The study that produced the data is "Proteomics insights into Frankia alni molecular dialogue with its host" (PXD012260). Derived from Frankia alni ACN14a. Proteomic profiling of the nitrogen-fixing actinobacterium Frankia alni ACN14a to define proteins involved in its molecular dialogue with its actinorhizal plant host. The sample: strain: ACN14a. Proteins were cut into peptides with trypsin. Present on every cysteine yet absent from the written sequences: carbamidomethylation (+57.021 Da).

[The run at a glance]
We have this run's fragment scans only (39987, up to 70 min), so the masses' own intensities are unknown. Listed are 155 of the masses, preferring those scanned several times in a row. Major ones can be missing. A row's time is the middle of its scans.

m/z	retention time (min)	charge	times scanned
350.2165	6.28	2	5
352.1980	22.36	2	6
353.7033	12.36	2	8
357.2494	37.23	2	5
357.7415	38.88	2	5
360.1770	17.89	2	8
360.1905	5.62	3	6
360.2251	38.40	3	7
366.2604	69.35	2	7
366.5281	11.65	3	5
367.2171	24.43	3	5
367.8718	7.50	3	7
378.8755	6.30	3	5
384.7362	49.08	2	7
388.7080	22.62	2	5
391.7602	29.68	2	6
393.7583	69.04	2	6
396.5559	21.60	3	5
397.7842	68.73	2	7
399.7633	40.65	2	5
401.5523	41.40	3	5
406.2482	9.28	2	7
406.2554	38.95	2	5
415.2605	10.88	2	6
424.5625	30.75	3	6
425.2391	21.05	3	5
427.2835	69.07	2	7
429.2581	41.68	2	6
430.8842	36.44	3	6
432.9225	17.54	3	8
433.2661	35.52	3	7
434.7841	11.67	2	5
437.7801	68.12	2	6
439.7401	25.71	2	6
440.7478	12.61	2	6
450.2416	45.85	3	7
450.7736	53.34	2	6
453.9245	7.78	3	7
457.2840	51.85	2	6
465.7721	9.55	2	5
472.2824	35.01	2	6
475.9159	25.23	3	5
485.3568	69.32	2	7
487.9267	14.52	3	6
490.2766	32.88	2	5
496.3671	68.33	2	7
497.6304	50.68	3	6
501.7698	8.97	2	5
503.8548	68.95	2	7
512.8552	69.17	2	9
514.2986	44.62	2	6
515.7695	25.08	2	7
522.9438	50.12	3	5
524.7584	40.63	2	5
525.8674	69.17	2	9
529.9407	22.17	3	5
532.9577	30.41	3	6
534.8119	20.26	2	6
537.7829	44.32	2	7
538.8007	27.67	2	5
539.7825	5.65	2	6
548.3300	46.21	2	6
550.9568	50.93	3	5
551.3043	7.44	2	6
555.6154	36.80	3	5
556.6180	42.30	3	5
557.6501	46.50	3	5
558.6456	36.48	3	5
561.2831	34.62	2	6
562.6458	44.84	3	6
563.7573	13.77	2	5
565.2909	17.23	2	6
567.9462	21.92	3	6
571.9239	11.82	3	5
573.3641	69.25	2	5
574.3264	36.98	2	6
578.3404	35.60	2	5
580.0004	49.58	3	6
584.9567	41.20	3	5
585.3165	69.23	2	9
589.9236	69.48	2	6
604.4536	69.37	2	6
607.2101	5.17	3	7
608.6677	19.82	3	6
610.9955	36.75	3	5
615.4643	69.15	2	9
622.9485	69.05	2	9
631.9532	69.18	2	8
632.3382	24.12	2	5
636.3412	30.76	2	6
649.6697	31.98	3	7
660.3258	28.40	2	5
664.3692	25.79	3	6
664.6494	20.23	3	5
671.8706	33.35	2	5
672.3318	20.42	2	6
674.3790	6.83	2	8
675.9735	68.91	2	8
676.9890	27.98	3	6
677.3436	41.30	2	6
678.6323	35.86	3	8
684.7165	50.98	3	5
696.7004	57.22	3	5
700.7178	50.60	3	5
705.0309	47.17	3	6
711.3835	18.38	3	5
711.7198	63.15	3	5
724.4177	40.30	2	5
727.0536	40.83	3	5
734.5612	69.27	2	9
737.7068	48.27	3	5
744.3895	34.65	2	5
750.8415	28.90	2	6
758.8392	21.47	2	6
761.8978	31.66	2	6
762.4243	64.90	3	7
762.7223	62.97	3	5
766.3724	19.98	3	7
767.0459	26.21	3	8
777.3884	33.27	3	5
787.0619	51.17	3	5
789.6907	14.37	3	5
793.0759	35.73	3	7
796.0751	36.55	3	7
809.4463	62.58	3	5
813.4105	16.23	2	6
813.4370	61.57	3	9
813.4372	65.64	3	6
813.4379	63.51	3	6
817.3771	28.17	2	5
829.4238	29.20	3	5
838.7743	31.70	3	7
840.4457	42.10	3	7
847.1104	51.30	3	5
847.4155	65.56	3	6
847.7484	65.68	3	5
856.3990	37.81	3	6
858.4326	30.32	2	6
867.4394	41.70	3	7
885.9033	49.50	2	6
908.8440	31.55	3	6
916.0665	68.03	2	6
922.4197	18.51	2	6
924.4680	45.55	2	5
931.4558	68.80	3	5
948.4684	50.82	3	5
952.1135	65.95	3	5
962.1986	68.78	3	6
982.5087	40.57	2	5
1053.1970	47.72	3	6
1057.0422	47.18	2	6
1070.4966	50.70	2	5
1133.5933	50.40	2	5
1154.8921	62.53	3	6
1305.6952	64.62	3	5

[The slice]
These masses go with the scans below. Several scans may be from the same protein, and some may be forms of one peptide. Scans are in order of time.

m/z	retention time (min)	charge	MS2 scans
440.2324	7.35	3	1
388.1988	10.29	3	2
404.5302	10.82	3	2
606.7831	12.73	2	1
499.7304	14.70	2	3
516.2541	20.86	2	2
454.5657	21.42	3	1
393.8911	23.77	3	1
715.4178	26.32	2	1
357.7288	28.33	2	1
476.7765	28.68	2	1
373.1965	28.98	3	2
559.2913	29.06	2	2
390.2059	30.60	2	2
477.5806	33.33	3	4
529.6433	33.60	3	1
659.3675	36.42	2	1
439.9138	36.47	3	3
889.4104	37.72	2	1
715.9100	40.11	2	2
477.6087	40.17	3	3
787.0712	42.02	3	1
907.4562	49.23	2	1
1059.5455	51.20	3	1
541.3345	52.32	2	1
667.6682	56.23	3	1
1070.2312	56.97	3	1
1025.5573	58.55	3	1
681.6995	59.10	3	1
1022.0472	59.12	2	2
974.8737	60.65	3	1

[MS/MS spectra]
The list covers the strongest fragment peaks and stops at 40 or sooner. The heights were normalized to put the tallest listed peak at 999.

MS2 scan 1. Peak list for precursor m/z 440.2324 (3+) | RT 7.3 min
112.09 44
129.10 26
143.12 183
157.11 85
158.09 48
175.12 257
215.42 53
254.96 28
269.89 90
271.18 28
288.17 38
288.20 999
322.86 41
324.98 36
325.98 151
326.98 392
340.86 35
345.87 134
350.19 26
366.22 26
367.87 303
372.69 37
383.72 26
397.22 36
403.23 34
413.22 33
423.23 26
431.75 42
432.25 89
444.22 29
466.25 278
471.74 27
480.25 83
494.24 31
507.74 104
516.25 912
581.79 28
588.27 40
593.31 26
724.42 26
Interpreted peaks: y1 +R (175.12), y2 +I (288.20), y3 +D (403.23), y6++ +RTA (366.22), y11++ (581.79), b3++ +RTG (158.09), b6 +GTD (588.27), b7++ +R (372.69), b10++ +TAD (516.25), y1-H2O (157.11), y2-NH3 (271.18), b10-NH3++ (507.74), imm. R-NH3 (112.09)
Suggested sequence: RTGGTDRTADIR
Confidence: very strong
Source protein: Lysyl tRNA synthetase-like protein (FRAAL5690, Q0RDZ4)

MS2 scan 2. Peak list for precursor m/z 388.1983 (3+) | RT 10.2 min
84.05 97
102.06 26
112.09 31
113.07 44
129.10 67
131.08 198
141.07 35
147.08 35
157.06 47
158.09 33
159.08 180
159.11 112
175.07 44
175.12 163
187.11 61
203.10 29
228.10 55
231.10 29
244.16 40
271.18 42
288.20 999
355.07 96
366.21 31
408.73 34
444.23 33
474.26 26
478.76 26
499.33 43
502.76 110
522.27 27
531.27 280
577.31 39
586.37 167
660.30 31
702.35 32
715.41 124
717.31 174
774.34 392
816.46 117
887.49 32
Against scan 1, this peptide measures about 156.10 Da lighter. Recurring here: that scan's y1, y2 and y6++.
Interpreted peaks: y1 +R (175.12), y2 +I (288.20), y6++ (366.21), y9++ +GTD (502.76), y10++ +G (531.27), b2 +TG (159.08), y1-NH3 (158.09), y2-NH3 (271.18), y10-H2O++ (522.27), b2-H2O (141.07), a2 (131.08), imm. R-NH3 (112.09)
Suggested sequence: TGGTDRTADIR
Confidence: very strong
Source protein: Lysyl tRNA synthetase-like protein (FRAAL5690, Q0RDZ4)
Probable co-eluting peptide: VSSATESVRPK, charge 3, m/z 387.55; its peaks: b2 (187.11), y2 (244.16), y4 (499.33), y5 (586.37), y6 (715.41), y7 (816.46), y8 (887.49)

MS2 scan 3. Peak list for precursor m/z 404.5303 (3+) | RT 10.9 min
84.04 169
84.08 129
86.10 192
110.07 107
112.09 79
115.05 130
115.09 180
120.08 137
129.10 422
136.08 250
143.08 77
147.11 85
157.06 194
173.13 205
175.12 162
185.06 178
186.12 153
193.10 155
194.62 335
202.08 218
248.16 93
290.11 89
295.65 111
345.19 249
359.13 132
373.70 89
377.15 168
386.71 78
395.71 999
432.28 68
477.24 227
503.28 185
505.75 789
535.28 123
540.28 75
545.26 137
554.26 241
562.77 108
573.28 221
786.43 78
Interpreted peaks: y1 +R (175.12), y3++ +RG (194.62), y5++ +SD (295.65), y6++ +V (345.19), y7++ +T (395.71), y8++ +Y (477.24), y9++ +G (505.75), y10++ +N (562.77), b2 +SN (202.08), y5-NH3 (573.28), y7-H2O++ (386.71), y10-NH3++ (554.26), b2-NH3 (185.06), imm. R-NH3 (112.09), imm. Y (136.08)
Suggested sequence: SNGYTVSDRGR
Confidence: very strong
Source protein: Lysyl tRNA synthetase-like protein (FRAAL5690, Q0RDZ4)

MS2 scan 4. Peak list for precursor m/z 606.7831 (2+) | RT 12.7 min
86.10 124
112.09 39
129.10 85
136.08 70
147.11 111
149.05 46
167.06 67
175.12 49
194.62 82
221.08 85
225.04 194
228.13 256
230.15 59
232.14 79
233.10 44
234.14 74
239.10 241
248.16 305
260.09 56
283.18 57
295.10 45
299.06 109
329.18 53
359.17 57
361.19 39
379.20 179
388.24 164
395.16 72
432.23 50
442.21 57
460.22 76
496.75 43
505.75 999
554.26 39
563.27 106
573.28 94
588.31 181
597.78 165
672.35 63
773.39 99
Against scan 3, this peptide measures about 0.98 Da heavier. The peaks in common include that scan's y1 and y9++. Moved by the same mass, divided by the ion's charge: that scan's y10++ to 563.27.
Interpreted peaks: y1 +R (175.12), y2 +G (232.14), y3 +R (388.24), y9++ (505.75), y10++ +N(+0.98) (563.27), b3 +SN(+0.98)G (260.09), y5-NH3 (573.28), y6-NH3 (672.35), y7-NH3 (773.39), y9-H2O++ (496.75), y10-H2O++ (554.26), precursor-H2O++ (597.78), imm. R-NH3 (112.09), imm. Y (136.08)
Suggested sequence: SN(+0.98)GYTVSDRGR
Confidence: very strong
Source protein: Lysyl tRNA synthetase-like protein (FRAAL5690, Q0RDZ4)

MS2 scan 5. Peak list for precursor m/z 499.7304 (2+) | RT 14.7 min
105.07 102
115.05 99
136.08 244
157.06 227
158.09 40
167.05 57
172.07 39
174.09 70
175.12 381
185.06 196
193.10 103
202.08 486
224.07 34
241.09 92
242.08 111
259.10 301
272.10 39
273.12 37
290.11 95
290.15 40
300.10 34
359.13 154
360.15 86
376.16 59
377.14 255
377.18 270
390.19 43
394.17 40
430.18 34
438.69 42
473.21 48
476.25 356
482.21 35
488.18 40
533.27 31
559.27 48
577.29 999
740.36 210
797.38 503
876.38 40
Interpreted peaks: y1 +R (175.12), y2 +D (290.15), y3 +S (377.18), y4 +V (476.25), y5 +T (577.29), y6 +Y (740.36), y7 +G (797.38), b2 +SN (202.08), b3 +G (259.10), y1-NH3 (158.09), y2-NH3 (273.12), y3-NH3 (360.15), y7-H2O++ (390.19), b2-NH3 (185.06), b3-H2O (241.09), b3-NH3 (242.08), a2 (174.09), int NG (172.07), imm. Y (136.08)
Suggested sequence: SNGYTVSDR
Confidence: very strong
Source protein: Lysyl tRNA synthetase-like protein (FRAAL5690, Q0RDZ4)

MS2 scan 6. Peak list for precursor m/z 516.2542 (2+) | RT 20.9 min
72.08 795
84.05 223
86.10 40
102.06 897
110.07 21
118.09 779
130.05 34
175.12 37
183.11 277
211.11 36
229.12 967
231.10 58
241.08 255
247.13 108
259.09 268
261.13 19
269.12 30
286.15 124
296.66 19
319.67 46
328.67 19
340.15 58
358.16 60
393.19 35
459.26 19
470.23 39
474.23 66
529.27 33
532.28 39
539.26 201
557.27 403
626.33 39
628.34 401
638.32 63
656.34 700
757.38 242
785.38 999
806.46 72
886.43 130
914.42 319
Interpreted peaks: y1 +V (118.09), y2 +E (247.13), b2 +RE (286.15), b4 +PS (470.23), b5 +S (557.27), b6 +V (656.34), b6++ (328.67), b7 +E (785.38), b7++ (393.19), b8 +E (914.42), y2-H2O (229.12), y3-H2O (358.16), b2-NH3 (269.12), b5-H2O (539.26), b6-H2O (638.32), b6-H2O++ (319.67), a5 (529.27), a6 (628.34), a7 (757.38), a8 (886.43), int EE-CO (231.10), int EE-H2O (241.08), int EE (259.09), imm. V (72.08), imm. E-H2O (84.05), imm. E (102.06)
Suggested sequence: REPSSVEEV
Confidence: very strong
Source protein: DNA-directed RNA polymerase subunit beta (rpoB, Q0RRT0)

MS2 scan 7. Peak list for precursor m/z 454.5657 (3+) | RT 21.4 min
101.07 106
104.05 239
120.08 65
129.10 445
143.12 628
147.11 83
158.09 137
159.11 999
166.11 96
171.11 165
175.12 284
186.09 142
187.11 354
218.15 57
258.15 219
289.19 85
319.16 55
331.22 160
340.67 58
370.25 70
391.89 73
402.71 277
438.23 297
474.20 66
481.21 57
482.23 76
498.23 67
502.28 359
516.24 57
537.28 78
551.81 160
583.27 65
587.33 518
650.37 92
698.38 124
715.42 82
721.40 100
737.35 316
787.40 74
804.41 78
Interpreted peaks: y1 +K (147.11), y2 +A (218.15), y3 +A (289.19), y7 (715.42), b5 (516.24), y1-H2O (129.10), y7-NH3 (698.38), b5-H2O (498.23), a1 (101.07), imm. M (104.05)
Suggested sequence: QSAQTMQGQLAAK
Confidence: moderate
Source protein: Tellurium resistance protein (FRAAL4961, Q0RFY7), if the peptide is right
Probable co-eluting peptide: GIGPTYGDK, charge 2, m/z 454.23; its peaks: b2 (171.11), y3 (319.16), y4 (482.23), y5 (583.27), y7 (737.35)

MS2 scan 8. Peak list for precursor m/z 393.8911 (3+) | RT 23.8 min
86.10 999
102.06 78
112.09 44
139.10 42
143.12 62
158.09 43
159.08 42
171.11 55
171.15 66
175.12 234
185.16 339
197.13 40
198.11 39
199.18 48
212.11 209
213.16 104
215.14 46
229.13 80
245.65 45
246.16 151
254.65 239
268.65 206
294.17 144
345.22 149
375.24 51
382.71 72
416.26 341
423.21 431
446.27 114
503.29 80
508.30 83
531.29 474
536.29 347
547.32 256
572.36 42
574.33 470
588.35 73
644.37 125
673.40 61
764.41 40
Interpreted peaks: y1 +R (175.12), y2 +A (246.16), y3 +V (345.22), y4 +A (416.26), y5 +D (531.29), y6 +L (644.37), b2 +RH (294.17), b3 +E (423.21), b3++ (212.11), b4 +L (536.29), b4++ (268.65), b6 +LD (764.41), b6++ (382.71), y1-NH3 (158.09), y2-NH3 (229.13), a4 (508.30), int AV-CO (143.12), int AV (171.11), imm. L/I (86.10), imm. E (102.06), imm. R-NH3 (112.09)
Suggested sequence: RHELLDAVAR
Confidence: very strong
Source protein: Oxidoreductase (FRAAL3015, Q0RLE5)

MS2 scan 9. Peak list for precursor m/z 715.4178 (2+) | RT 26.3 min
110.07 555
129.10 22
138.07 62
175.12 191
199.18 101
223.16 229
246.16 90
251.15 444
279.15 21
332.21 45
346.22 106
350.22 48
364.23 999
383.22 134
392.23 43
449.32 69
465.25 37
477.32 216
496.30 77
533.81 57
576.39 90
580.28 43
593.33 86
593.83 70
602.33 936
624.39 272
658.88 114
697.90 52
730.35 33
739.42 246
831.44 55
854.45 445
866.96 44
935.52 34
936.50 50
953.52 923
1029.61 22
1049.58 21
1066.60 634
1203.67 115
Interpreted peaks: y1 +R (175.12), y2 +A (246.16), y3 +H (383.22), y4 +I (496.30), y5 +K (624.39), y6 +D (739.42), y7 +D (854.45), y8 +V (953.52), y9 +L (1066.60), y9++ (533.81), y10 +H (1203.67), y10++ (602.33), y11++ +L (658.88), b3 +LLH (364.23), b4 +L (477.32), b5 +V (576.39), y8-NH3 (936.50), y9-NH3 (1049.58), y10-H2O++ (593.33), b3-H2O (346.22), b9-H2O (1029.61), a2 (199.18), a4 (449.32), int LH-CO (223.16), int LH (251.15), int HLV (350.22), int HLVD (465.25), imm. H (110.07)
Suggested sequence: LLHLVDDKIHAR
Confidence: very strong
Source protein: DNA-directed RNA polymerase subunit beta (rpoB, Q0RRT0)

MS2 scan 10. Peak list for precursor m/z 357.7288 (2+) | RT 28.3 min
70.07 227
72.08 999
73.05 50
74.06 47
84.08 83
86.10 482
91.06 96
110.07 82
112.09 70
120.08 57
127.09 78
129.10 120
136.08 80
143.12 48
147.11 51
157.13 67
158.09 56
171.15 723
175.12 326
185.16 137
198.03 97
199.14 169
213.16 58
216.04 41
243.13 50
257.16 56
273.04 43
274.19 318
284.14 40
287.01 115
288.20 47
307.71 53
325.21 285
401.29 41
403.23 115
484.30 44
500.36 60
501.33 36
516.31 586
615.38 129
Interpreted peaks: y1 +K (147.11), y5 (403.23), y6 +I (516.31), y7 +V (615.38), b2 +VV (199.14), y1-H2O (129.10), y3-H2O (257.16), a2 (171.15), int VI-CO (185.16), int VI (213.16), imm. V (72.08), imm. K-NH3 (84.08), imm. L/I (86.10)
Suggested sequence: VVIGAGAK
Confidence: very strong
Source protein: Serine acetyltransferase (cysE, Q0RKG3)

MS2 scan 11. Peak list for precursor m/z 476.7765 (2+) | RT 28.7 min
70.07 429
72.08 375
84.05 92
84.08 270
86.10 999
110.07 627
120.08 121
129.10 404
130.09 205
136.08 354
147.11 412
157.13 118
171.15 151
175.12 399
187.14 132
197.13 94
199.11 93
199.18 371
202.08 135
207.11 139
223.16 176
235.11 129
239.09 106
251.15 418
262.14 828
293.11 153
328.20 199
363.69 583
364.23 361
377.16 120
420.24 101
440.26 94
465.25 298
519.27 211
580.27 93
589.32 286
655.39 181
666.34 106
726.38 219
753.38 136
Compared with scan 9, the neutral mass is about 477.28 Da lighter. Shared peaks include scan 9's b3. Moved by the same mass: scan 9's y5 to 147.11 (y1 here), y6 to 262.14 (y2 here), y7 to 377.16 (y3 here), y9 to 589.32 (y5 here), y10 to 726.38 (y6 here).
Interpreted peaks: y1 +K (147.11), y2 +D (262.14), y3 +D (377.16), y5 +LV (589.32), y6 +H (726.38), y6++ (363.69), y7++ +L (420.24), b3 +LLH (364.23), y1-H2O (129.10), y1-NH3 (130.09), a2 (199.18), int LH-CO (223.16), int LH (251.15), int HLVD (465.25), imm. V (72.08), imm. K-NH3 (84.08), imm. L/I (86.10), imm. H (110.07)
Suggested sequence: LLHLVDDK
Confidence: very strong
Source protein: DNA-directed RNA polymerase subunit beta (rpoB, Q0RRT0)

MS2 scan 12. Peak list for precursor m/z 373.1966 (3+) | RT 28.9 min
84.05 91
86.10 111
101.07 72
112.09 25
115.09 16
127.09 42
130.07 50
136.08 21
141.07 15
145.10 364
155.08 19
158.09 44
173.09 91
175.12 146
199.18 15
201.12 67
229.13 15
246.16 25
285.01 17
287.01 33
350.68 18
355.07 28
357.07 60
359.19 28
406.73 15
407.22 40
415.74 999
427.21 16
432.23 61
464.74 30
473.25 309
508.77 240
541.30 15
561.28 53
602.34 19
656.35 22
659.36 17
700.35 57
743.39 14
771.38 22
Interpreted peaks: y1 +R (175.12), y2 +A (246.16), y3 +W (432.23), y4 +E (561.28), y5++ +R (359.19), y6++ +I (415.74), y7++ +D (473.25), y8++ +A (508.77), b2 +TA (173.09), y1-NH3 (158.09), y2-NH3 (229.13), y5-NH3 (700.35), y5-NH3++ (350.68), y6-H2O++ (406.73), y6-NH3++ (407.22), y7-NH3++ (464.74), b2-H2O (155.08), a2 (145.10), imm. E-H2O (84.05), imm. L/I (86.10), imm. R-NH3 (112.09)
Suggested sequence: TADIREWAR
Confidence: very strong
Source protein: Lysyl tRNA synthetase-like protein (FRAAL5690, Q0RDZ4)

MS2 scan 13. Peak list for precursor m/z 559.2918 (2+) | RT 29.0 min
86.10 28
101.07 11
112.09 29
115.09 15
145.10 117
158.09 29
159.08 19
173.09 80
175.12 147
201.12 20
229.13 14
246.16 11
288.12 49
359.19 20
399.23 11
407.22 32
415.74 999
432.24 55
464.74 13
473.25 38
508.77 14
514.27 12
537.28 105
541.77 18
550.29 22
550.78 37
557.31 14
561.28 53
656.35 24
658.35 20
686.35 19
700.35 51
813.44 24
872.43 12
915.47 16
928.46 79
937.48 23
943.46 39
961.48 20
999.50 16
Same neutral mass as scan 12, at another charge and at about the same time. Recurring here: that scan's y1, y2, y3, y4, y5++, y6++, y7++ and y8++.
Interpreted peaks: y1 +R (175.12), y2 +A (246.16), y3 +W (432.24), y4 +E (561.28), y5++ +R (359.19), y6++ +I (415.74), y7++ +D (473.25), y8++ +A (508.77), b2 +TA (173.09), b3 +D (288.12), b5 +IR (557.31), b6 +E (686.35), b7 +W (872.43), b8 +A (943.46), y1-NH3 (158.09), y2-NH3 (229.13), y5-NH3 (700.35), y6-NH3 (813.44), y6-NH3++ (407.22), y7-NH3 (928.46), y7-NH3++ (464.74), y8-NH3 (999.50), a2 (145.10), a6 (658.35), a8 (915.47), precursor-H2O++ (550.29), precursor-NH3++ (550.78), int IRE (399.23), imm. L/I (86.10), imm. R-NH3 (112.09)
Suggested sequence: TADIREWAR
Confidence: very strong
Source protein: Lysyl tRNA synthetase-like protein (FRAAL5690, Q0RDZ4)

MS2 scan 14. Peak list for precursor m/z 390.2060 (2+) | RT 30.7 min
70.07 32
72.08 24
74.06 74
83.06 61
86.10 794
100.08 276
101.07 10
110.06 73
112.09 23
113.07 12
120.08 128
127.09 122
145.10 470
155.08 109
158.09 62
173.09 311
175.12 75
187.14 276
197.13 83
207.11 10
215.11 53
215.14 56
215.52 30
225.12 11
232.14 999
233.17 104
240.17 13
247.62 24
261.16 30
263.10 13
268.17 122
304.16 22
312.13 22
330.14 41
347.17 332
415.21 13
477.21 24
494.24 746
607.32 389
Interpreted peaks: y1 +R (175.12), y2 +G (232.14), y3 +D (347.17), y4 +F (494.24), y4++ (247.62), y5 +L (607.32), y5++ (304.16), b2 +AT (173.09), y1-NH3 (158.09), y2-NH3 (215.11), y3-NH3 (330.14), y4-NH3 (477.21), b2-H2O (155.08), b3-H2O (268.17), a2 (145.10), int TL-CO (187.14), int TL-H2O (197.13), int TL (215.14), int LF-CO (233.17), int LF (261.16), int FD (263.10), imm. T (74.06), imm. L/I (86.10), imm. R-NH3 (112.09), imm. F (120.08)
Suggested sequence: ATLFDGR
Confidence: very strong
Source protein: DNA-directed RNA polymerase subunit beta (rpoB, Q0RRT0)

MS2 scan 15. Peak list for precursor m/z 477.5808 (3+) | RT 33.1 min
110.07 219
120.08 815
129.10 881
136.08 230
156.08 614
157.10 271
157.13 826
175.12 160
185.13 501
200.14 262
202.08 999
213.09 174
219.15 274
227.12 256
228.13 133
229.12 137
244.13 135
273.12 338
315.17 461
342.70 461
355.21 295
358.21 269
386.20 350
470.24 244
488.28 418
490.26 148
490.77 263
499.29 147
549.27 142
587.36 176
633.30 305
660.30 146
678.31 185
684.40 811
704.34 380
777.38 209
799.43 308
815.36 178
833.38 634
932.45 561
Interpreted peaks: y1 +H (156.08), y2 +A (227.12), y3 +K (355.21), y4 +D (470.24), y5 +Y (633.30), y6 +A (704.34), y7 +E (833.38), y8 +V (932.45), b2 +IA (185.13), b4 +SN (386.20), b5 +I (499.29), y7-H2O (815.36), a2 (157.13), a4 (358.21), int KA (200.14), int SN (202.08), int NI (228.13), int VE (229.12), int DK (244.13), int ASN (273.12), int SNI (315.17), imm. H (110.07), imm. Y (136.08)
Suggested sequence: IASNIVEAYDKAH
Confidence: very strong
Source protein: Lysyl tRNA synthetase-like protein (FRAAL5690, Q0RDZ4)

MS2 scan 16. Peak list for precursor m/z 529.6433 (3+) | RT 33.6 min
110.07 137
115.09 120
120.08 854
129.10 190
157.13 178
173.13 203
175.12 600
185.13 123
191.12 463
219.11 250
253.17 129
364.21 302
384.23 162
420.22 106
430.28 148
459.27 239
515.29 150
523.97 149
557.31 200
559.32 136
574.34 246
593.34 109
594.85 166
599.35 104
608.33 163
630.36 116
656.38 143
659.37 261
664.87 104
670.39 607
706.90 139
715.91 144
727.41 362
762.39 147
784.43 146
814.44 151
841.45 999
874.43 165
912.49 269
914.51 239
Interpreted peaks: y1 +R (175.12), y5 (574.34), y8++ +PFV (459.27), y11++ +SLA (594.85), y12++ +E (659.37), b5 (599.35), b6 +A (670.39), b7++ +P (384.23), b8 +F (914.51), b11++ +VTA (593.34), b13++ +AR (706.90), y5-NH3 (557.31), y6-NH3 (656.38), b2-NH3 (253.17), b3-H2O++ (191.12), precursor-NH3+++ (523.97), int LA-CO (157.13), int LA (185.13), imm. F (120.08)
Suggested sequence: LRESLAPFVTAARR
Confidence: very strong
Source protein: Lysyl tRNA synthetase-like protein (FRAAL5690, Q0RDZ4)
Probable co-eluting peptide: FAGGPAEALAR, charge 2, m/z 530.28; its peaks: b2 (219.11), y4 (430.28), y5 (559.32), y6 (630.36), y7 (727.41), y8 (784.43), y9 (841.45), y10 (912.49)

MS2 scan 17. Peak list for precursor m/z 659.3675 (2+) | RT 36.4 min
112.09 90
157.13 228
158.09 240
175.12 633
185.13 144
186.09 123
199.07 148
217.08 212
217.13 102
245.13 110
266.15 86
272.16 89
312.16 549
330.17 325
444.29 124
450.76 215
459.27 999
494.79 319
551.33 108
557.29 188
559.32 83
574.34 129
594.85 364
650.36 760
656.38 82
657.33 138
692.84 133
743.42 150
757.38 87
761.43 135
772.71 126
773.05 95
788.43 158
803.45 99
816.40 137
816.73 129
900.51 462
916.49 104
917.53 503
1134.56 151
Compared with scan 16, this peptide measures about 269.19 Da lighter. Recurring here: that scan's y1, y5, y8++ and y11++. Shifted by that mass: scan 16's b5 to 330.17 (b3 here).
Interpreted peaks: y1 +R (175.12), y5 (574.34), y8 +PFV (917.53), y8++ (459.27), y9++ +A (494.79), y10++ +L (551.33), y11++ +S (594.85), b2 +ES (217.08), b3 +L (330.17), y1-NH3 (158.09), y6-NH3 (656.38), y7-NH3 (803.45), y8-NH3 (900.51), y8-NH3++ (450.76), b2-H2O (199.07), b3-H2O (312.16), precursor-H2O++ (650.36), int PF-CO (217.13), int PF (245.13), imm. R-NH3 (112.09)
Suggested sequence: ESLAPFVTAARR
Confidence: very strong
Source protein: Lysyl tRNA synthetase-like protein (FRAAL5690, Q0RDZ4)
Probable co-eluting peptide: AISMQQTDGLVR, charge 2, m/z 659.84; its peaks: b2 (185.13), y4 (444.29), y5 (559.32), y7 (788.43), y8 (916.49), y10 (1134.56)

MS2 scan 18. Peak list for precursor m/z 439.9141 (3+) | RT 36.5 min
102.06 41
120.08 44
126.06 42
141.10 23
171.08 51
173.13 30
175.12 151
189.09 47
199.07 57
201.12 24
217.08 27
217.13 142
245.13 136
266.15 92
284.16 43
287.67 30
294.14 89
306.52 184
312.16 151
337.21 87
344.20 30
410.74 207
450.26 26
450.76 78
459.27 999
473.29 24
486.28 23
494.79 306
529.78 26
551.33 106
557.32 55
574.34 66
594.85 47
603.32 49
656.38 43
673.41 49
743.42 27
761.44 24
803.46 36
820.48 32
The same neutral mass as scan 17, in a different charge state and at about the same time. Shared peaks include that scan's b2, y1, y5, y8++, y9++, y10++ and y11++.
Interpreted peaks: y1 +R (175.12), y4 +AAR (473.29), y5 +T (574.34), y5++ (287.67), y6 +V (673.41), y6++ (337.21), y7 +F (820.48), y7++ (410.74), y8++ +P (459.27), y9++ +A (494.79), y10++ +L (551.33), y11++ +S (594.85), b2 +ES (217.08), y5-NH3 (557.32), y6-NH3 (656.38), y7-NH3 (803.46), y8-H2O++ (450.26), y8-NH3++ (450.76), y9-NH3++ (486.28), b2-H2O (199.07), b3-H2O (312.16), a1 (102.06), a2 (189.09), int SL-CO (173.13), int SL (201.12), int PF-CO (217.13), int PF (245.13), int PFV (344.20), imm. F (120.08)
Suggested sequence: ESLAPFVTAARR
Confidence: very strong
Source protein: Lysyl tRNA synthetase-like protein (FRAAL5690, Q0RDZ4)

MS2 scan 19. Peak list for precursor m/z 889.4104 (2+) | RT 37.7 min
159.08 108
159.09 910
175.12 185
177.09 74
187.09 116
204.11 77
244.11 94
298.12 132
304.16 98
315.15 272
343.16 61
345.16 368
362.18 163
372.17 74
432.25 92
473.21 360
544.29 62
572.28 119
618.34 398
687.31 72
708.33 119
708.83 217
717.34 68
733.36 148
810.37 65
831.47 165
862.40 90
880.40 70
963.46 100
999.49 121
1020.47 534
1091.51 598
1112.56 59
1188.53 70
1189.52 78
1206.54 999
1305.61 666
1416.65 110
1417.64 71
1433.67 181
Interpreted peaks: y1 +R (175.12), y2 +E (304.16), y3 +K (432.25), y4 +W (618.34), y5 +D (733.36), y7 +TE (963.46), y8 +G (1020.47), y9 +A (1091.51), y10 +D (1206.54), y11 +V (1305.61), y12 +Q (1433.67), y12++ (717.34), y13++ +W (810.37), b2 +TG (159.08), b3 +W (345.16), b4 +Q (473.21), b5 +V (572.28), b6 +D (687.31), y10-H2O (1188.53), y10-NH3 (1189.52), y12-H2O++ (708.33), y12-NH3++ (708.83), a5 (544.29), precursor-H2O++ (880.40), int GW (244.11), int WQ (315.15), int QVD (343.16), int GWQ (372.17), imm. W (159.09)
Suggested sequence: TGWQVDAGTEDWKER
Confidence: very strong
Source protein: DNA-directed RNA polymerase subunit beta (rpoB, Q0RRT0)

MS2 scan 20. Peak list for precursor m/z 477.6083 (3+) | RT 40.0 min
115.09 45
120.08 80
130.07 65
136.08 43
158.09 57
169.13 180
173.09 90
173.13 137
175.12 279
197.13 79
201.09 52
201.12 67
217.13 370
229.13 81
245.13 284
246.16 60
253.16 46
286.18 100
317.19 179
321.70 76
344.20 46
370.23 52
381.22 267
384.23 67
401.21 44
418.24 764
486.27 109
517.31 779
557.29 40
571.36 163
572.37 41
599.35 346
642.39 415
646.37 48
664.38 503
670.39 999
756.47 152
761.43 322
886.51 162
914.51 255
Compared with scan 16, the neutral mass is about 156.11 Da lighter. The peaks in common include that scan's b5, b6, b7++, b8 and y1. Shifted by that mass, divided by the ion's charge: scan 16's y5 to 418.24 (y4 here), y8++ to 381.22 (y7++ here).
Interpreted peaks: y1 +R (175.12), y2 +A (246.16), y3 +A (317.19), y4 +T (418.24), y5 +V (517.31), y6 +F (664.38), y7 +P (761.43), y7++ (381.22), b4 (486.27), b5 +L (599.35), b6 +A (670.39), b7++ +P (384.23), b8 +F (914.51), y1-NH3 (158.09), y2-NH3 (229.13), y4-NH3 (401.21), b2-NH3 (253.16), a5 (571.36), a6 (642.39), a8 (886.51), int TA (173.09), int SL-CO (173.13), int SL (201.12), int PF-CO (217.13), int PF (245.13), int PFV (344.20), imm. F (120.08)
Suggested sequence: LRESLAPFVTAAR
Confidence: very strong
Source protein: Lysyl tRNA synthetase-like protein (FRAAL5690, Q0RDZ4)

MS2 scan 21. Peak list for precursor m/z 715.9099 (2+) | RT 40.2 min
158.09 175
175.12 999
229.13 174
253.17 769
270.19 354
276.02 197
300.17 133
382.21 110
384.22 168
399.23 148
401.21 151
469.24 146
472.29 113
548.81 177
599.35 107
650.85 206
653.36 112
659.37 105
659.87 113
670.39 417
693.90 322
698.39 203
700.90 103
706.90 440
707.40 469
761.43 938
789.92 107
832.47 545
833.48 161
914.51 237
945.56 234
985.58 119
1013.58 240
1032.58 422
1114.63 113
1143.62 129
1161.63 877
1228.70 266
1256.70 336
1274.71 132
The same neutral mass as scan 20, at another charge and at about the same time. Shared peaks include scan 20's b5, b6, b7++, b8, y1 and y7.
Interpreted peaks: y1 +R (175.12), y7 (761.43), y8 +A (832.47), y9 +L (945.56), y10 +S (1032.58), y11 +E (1161.63), y12++ +R (659.37), b2 +LR (270.19), b3 +E (399.23), b5 +SL (599.35), b6 +A (670.39), b7++ +P (384.22), b8 +F (914.51), b9 +V (1013.58), b10 +T (1114.63), b12 +AA (1256.70), y1-NH3 (158.09), y2-NH3 (229.13), y3-NH3 (300.17), y4-NH3 (401.21), y11-H2O (1143.62), y12-NH3++ (650.85), b2-NH3 (253.17), b3-NH3 (382.21), b4-NH3 (469.24), b6-NH3 (653.36), b10-H2O++ (548.81), a9 (985.58), a12 (1228.70), precursor-H2O++ (706.90), precursor-NH3++ (707.40), y12++ isotope (659.87)
Suggested sequence: LRESLAPFVTAAR
Confidence: very strong
Source protein: Lysyl tRNA synthetase-like protein (FRAAL5690, Q0RDZ4)

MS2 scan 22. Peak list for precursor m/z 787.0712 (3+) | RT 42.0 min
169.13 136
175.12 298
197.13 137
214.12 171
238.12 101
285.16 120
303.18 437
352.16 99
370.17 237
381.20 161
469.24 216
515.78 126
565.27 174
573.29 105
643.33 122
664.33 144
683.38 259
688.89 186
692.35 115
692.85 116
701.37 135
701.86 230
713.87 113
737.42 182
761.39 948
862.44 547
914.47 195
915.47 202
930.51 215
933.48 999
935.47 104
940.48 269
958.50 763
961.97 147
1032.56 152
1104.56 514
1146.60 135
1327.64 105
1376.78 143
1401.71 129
Interpreted peaks: y1 +R (175.12), y3 +GA (303.18), y5 +FD (565.27), y7 +PV (761.39), y7++ (381.20), y8 +T (862.44), y9 +A (933.48), y10 +V (1032.56), y11 +N (1146.60), y14 +PGT (1401.71), y14++ (701.37), b7 (683.38), b10 +SST (958.50), b15++ (713.87), y9-H2O (915.47), y14-H2O++ (692.35), b10-H2O (940.48), a10 (930.51), int PV-CO (169.13), int PV (197.13), int NV (214.12), int NVA (285.16), int PGTN (370.17), int PGTNV (469.24), y14-H2O++ isotope (692.85), y14++ isotope (701.86)
Suggested sequence: LRGIGADSSTPGTNVATPVFDGAR
Confidence: strong
Source protein: DNA-directed RNA polymerase subunit beta (rpoB, Q0RRT0)

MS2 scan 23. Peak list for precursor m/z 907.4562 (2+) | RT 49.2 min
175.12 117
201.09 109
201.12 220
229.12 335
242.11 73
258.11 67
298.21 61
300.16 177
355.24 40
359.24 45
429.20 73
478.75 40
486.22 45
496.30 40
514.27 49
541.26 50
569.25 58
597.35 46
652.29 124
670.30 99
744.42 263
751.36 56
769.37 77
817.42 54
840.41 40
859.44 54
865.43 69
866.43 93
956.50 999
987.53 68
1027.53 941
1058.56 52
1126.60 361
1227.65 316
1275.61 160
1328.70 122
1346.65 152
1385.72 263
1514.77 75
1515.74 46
Interpreted peaks: y1 +R (175.12), y3 +AL (359.24), y4 +H (496.30), y5 +T (597.35), y6 +F (744.42), y7 +D (859.44), y8 +P (956.50), y8++ (478.75), y9 +A (1027.53), y9++ (514.27), y10 +V (1126.60), y11 +T (1227.65), y12 +T (1328.70), y13 +G (1385.72), y14 +E (1514.77), b2 +DL (229.12), b3 +A (300.16), b4 +E (429.20), b5 +G (486.22), b6-H2O (569.25), b7-H2O (670.30), b8-H2O (769.37), b9-H2O (840.41), a2 (201.12), int AE (201.09), int AEG (258.11)
Suggested sequence: DLAEGTTVAPDFTHALR
Confidence: very strong
Source protein: Oxidoreductase (FRAAL3015, Q0RLE5)

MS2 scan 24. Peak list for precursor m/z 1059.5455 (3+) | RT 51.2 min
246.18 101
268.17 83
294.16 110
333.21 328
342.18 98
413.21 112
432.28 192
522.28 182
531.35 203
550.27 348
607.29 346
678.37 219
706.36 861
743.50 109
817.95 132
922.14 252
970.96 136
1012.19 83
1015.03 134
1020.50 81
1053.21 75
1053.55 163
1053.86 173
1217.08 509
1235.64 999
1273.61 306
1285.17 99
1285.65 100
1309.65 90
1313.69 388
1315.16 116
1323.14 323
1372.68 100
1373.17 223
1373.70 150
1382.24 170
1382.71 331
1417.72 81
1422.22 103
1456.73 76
Interpreted peaks: y2 +VK (246.18), y3 +S (333.21), y4 +V (432.28), y5 +V (531.35), y7 +LV (743.50), y19++ (1015.03), y24++ (1235.64), y25++ +V (1285.17), y26++ +G (1313.69), y28++ +AH (1417.72), b4 (342.18), b5 +A (413.21), b6 +H (550.27), b7 +G (607.29), b8 +V (706.36), b25++ (1217.08), b26++ +L (1273.61), b27++ +V (1323.14), b28++ +V (1372.68), b29++ +V (1422.22), y27-NH3++ (1373.70), b30-H2O++ (1456.73), a6 (522.28), a8 (678.37), precursor-H2O+++ (1053.21), int VPA (268.17), int HGV (294.16), b28++ isotope (1373.17)
Suggested sequence: AAAQAHGVPAASDSVEELAGRDDVDLVVVSVK selected as M+1
Confidence: strong
Source protein: Oxidoreductase (FRAAL3015, Q0RLE5)

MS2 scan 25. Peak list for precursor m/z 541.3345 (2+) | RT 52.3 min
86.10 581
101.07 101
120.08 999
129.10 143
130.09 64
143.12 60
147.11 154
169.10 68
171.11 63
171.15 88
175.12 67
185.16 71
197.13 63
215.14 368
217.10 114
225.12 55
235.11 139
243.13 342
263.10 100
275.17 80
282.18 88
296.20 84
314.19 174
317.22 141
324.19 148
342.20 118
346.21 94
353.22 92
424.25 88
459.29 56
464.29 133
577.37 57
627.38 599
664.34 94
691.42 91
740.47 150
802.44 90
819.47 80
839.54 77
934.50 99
Interpreted peaks: y1 +K (147.11), y3 +AG (275.17), y4 +A (346.21), y5 +L (459.29), y7 +PA (627.38), y7++ (314.19), y8 +L (740.47), y9 +V (839.54), b2 +EL (243.13), b3 +V (342.20), y1-H2O (129.10), y1-NH3 (130.09), b2-H2O (225.12), b3-H2O (324.19), a2 (215.14), int PA (169.10), int LPA (282.18), int PALA (353.22), int PALAA (424.25), imm. L/I (86.10)
Suggested sequence: ELVLPALAAGK
Confidence: very strong
Source protein: Oxidoreductase (FRAAL3015, Q0RLE5)
Probable co-eluting peptide: FDQNLFGLK, charge 2, m/z 541.29; its peaks: b2 (263.10), y3 (317.22), y4 (464.29), y5 (577.37), y6 (691.42), y7 (819.47), y8 (934.50)

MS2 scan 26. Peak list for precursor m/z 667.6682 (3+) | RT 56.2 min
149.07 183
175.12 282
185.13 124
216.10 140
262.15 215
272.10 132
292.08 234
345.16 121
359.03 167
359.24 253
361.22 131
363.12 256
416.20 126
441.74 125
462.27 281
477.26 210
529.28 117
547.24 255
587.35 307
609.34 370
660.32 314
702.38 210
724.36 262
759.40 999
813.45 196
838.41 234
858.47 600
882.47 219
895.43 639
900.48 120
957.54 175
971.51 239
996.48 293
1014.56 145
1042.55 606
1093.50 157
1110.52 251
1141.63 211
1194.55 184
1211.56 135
Interpreted peaks: nothing assigned
Suggested sequence: unknown
Some peaks fit a peptide that may have been co-isolated: RLLDSLDSAAVVGDLDALR, charge 3, m/z 667.03; its peaks: y1 (175.12), y3 (359.24), y5 (587.35), y6 (702.38), y7 (759.40), b7 (813.45), y8 (858.47), b8 (900.48), y9 (957.54), b9 (971.51), b10 (1042.55), b11 (1141.63)

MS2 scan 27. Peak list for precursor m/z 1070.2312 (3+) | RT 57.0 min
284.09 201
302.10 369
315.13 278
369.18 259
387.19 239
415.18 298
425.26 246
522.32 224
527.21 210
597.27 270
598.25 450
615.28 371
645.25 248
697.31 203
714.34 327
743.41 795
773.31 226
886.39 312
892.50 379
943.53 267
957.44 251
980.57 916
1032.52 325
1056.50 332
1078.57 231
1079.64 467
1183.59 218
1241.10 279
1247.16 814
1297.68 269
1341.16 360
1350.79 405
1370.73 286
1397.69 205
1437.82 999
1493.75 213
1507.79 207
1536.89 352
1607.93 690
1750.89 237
Interpreted peaks: y3 +HLR (425.26), y10 (980.57), y11 +V (1079.64), y14 +GTL (1350.79), y15 +S (1437.82), y16 +V (1536.89), y17 +A (1607.93), y25++ (1247.16), b3 +NAE (315.13), b7 (615.28), b8 +V (714.34), b6-NH3 (527.21), b7-H2O (597.27), b7-NH3 (598.25), b8-NH3 (697.31), int PMTAED (645.25)
Suggested sequence: NAETGAAVPMTAEDQIAVSGTLVGGAVASIHLR selected as M+2
Confidence: strong
Source protein: Oxidoreductase (FRAAL3015, Q0RLE5)

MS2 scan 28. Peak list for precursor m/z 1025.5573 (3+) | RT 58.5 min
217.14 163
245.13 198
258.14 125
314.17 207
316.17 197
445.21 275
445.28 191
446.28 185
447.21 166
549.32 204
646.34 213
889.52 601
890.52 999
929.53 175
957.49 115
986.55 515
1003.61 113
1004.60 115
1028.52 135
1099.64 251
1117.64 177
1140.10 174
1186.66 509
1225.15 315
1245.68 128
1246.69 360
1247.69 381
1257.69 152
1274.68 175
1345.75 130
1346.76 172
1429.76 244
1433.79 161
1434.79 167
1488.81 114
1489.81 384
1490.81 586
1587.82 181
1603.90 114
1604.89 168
Interpreted peaks: y5 (549.32), y12 (1186.66), y24++ (1140.10), y26++ +GL (1225.15), y27++ +V (1274.68), b3 +TVG (258.14), y6-H2O (646.34), y15-H2O (1489.81), y15-NH3 (1490.81)
Suggested sequence: TVGVGIVGLSANGGWAAGAHLPALAAVDGFAVR
Confidence: weak
Source protein: Oxidoreductase (FRAAL3015, Q0RLE5), if the peptide is right
Probable co-eluting peptide: EVETKEQIASTASISAGDSAIGGLIAEALDK, charge 3, m/z 1025.53; its peaks: y9 (929.53), b8 (957.49), y10 (986.55), b9 (1028.52), y11 (1099.64), y15 (1429.76), y17 (1587.82)

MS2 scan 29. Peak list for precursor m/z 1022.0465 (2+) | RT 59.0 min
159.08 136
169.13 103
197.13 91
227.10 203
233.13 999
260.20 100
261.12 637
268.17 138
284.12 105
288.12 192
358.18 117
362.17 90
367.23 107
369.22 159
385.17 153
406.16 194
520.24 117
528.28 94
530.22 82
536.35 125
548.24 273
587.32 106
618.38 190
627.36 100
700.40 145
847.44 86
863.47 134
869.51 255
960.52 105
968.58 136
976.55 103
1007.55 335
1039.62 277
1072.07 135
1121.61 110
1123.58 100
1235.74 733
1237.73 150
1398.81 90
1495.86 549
Interpreted peaks: y2 +LK (260.20), y4 +YI (536.35), y7 +GYI (869.51), y8 +V (968.58), y9 +A (1039.62), y11 +PV (1235.74), y11++ (618.38), y12 +Y (1398.81), y13 +P (1495.86), b2 +TG (159.08), b3 +E (288.12), b4 +P (385.17), b5 +Y (548.24), b5-H2O (530.22), a5 (520.24), int PV-CO (169.13), int PV (197.13), int EP (227.10), int PY-CO (233.13), int PY (261.12), int PVA (268.17), int GEP (284.12), int PYP (358.18), int PVAV (367.23), int PYPVA (528.28), int PVAVGY (587.32), int PYPVAV (627.36)
Suggested sequence: TGEPYPYPVAVGYIYILK
Confidence: very strong
Source protein: DNA-directed RNA polymerase subunit beta (rpoB, Q0RRT0)

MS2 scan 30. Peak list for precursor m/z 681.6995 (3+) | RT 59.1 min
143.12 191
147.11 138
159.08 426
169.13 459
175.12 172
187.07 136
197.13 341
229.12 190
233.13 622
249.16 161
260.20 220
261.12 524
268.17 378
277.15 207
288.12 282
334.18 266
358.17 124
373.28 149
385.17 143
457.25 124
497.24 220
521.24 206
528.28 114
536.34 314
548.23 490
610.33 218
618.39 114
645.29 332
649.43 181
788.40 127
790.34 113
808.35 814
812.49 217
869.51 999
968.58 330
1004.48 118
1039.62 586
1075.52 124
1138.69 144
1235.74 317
The same neutral mass as scan 29, at another charge and at about the same time. Shared peaks include that scan's b4, b5, y2, y4, y7, y8, y9 and y11.
Interpreted peaks: y1 +K (147.11), y2 +L (260.20), y3 +I (373.28), y4 +Y (536.34), y5 +I (649.43), y6 +Y (812.49), y7 +G (869.51), y8 +V (968.58), y9 +A (1039.62), y10 +V (1138.69), y11 +P (1235.74), b2 +TG (159.08), b3 +E (288.12), b4 +P (385.17), b5 +Y (548.23), b6 +P (645.29), b7 +Y (808.35), b9 +PV (1004.48), b10 +A (1075.52), b7-H2O (790.34), int PV-CO (169.13), int GE (187.07), int PV (197.13), int PY-CO (233.13), int YI-CO (249.16), int PY (261.12), int PVA (268.17), int YI (277.15), int GYI (334.18), int PYP (358.17), int PYPV (457.25), int GYIY (497.24), int PYPY (521.24), int PYPVA (528.28)
Suggested sequence: TGEPYPYPVAVGYIYILK
Confidence: very strong
Source protein: DNA-directed RNA polymerase subunit beta (rpoB, Q0RRT0)

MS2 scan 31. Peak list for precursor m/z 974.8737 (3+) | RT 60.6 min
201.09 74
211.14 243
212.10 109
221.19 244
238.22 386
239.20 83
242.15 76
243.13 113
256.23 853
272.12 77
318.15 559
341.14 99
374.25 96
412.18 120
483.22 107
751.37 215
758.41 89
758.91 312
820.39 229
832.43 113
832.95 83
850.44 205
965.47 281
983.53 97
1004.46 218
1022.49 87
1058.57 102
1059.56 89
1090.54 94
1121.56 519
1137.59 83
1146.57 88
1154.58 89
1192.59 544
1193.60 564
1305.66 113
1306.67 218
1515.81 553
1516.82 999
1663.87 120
Interpreted peaks: nothing assigned
Suggested sequence: unknown
Some peaks fit a peptide that may have been co-isolated: AAEGTALELEDSAFPLLAGVDVFDDAKR, charge 3, m/z 974.16; its peaks: b3 (272.12), y3 (374.25), y6 (751.37), y7 (850.44), y8 (965.47), y10 (1121.56), y11 (1192.59), y14 (1515.81)

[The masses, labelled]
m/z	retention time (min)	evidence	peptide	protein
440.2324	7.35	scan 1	RTGGTDRTADIR	Lysyl tRNA synthetase-like protein (Q0RDZ4)
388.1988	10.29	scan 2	TGGTDRTADIR	Lysyl tRNA synthetase-like protein (Q0RDZ4)
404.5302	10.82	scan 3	SNGYTVSDRGR	Lysyl tRNA synthetase-like protein (Q0RDZ4)
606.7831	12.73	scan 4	SN(+0.98)GYTVSDRGR	Lysyl tRNA synthetase-like protein (Q0RDZ4)
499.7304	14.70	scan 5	SNGYTVSDR	Lysyl tRNA synthetase-like protein (Q0RDZ4)
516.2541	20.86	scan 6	REPSSVEEV	rpoB
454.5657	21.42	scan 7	QSAQTMQGQLAAK (uncertain)	Tellurium resistance protein (Q0RFY7), if the peptide is right
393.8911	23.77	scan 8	RHELLDAVAR	Oxidoreductase (Q0RLE5)
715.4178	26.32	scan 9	LLHLVDDKIHAR	rpoB
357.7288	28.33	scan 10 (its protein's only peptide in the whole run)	VVIGAGAK	cysE (rests on one peptide)
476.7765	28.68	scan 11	LLHLVDDK	rpoB
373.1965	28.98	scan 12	TADIREWAR	Lysyl tRNA synthetase-like protein (Q0RDZ4)
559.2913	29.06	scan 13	TADIREWAR	Lysyl tRNA synthetase-like protein (Q0RDZ4)
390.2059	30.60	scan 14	ATLFDGR	rpoB
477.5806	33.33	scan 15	IASNIVEAYDKAH	Lysyl tRNA synthetase-like protein (Q0RDZ4)
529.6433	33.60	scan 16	LRESLAPFVTAARR	Lysyl tRNA synthetase-like protein (Q0RDZ4)
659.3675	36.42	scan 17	ESLAPFVTAARR	Lysyl tRNA synthetase-like protein (Q0RDZ4)
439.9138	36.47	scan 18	ESLAPFVTAARR	Lysyl tRNA synthetase-like protein (Q0RDZ4)
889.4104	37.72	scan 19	TGWQVDAGTEDWKER	rpoB
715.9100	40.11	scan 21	LRESLAPFVTAAR	Lysyl tRNA synthetase-like protein (Q0RDZ4)
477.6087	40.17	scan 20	LRESLAPFVTAAR	Lysyl tRNA synthetase-like protein (Q0RDZ4)
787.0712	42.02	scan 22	LRGIGADSSTPGTNVATPVFDGAR	rpoB
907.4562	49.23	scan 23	DLAEGTTVAPDFTHALR	Oxidoreductase (Q0RLE5)
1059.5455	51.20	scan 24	AAAQAHGVPAASDSVEELAGRDDVDLVVVSVK selected as M+1	Oxidoreductase (Q0RLE5)
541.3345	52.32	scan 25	ELVLPALAAGK	Oxidoreductase (Q0RLE5)
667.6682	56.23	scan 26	unknown	-
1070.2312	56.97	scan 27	NAETGAAVPMTAEDQIAVSGTLVGGAVASIHLR selected as M+2	Oxidoreductase (Q0RLE5)
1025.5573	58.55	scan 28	TVGVGIVGLSANGGWAAGAHLPALAAVDGFAVR (uncertain)	Oxidoreductase (Q0RLE5), if the peptide is right
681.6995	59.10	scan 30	TGEPYPYPVAVGYIYILK	rpoB
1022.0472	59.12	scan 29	TGEPYPYPVAVGYIYILK	rpoB
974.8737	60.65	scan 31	unknown	-

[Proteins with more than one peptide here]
- Scans 1, 2, 3, 4, 5, 12, 13, 15, 16, 17, 18, 20 and 21: 9 peptides of Lysyl tRNA synthetase-like protein (FRAAL5690, Q0RDZ4). These scans cover residues 43-56 and 74-113 of its 113 residues.
- Scans 6, 9, 11, 14, 19, 22, 29 and 30: 7 peptides of DNA-directed RNA polymerase subunit beta (rpoB, Q0RRT0). These scans cover residues 908-946, 973-1009 and 1133-1141 of its 1141 residues.
- Scans 8, 23, 24, 25 and 27: 5 peptides of Oxidoreductase (FRAAL3015, Q0RLE5). These scans cover residues 62-93, 99-109, 230-262 and 340-366 of its 379 residues. Scan 28 may belong here too.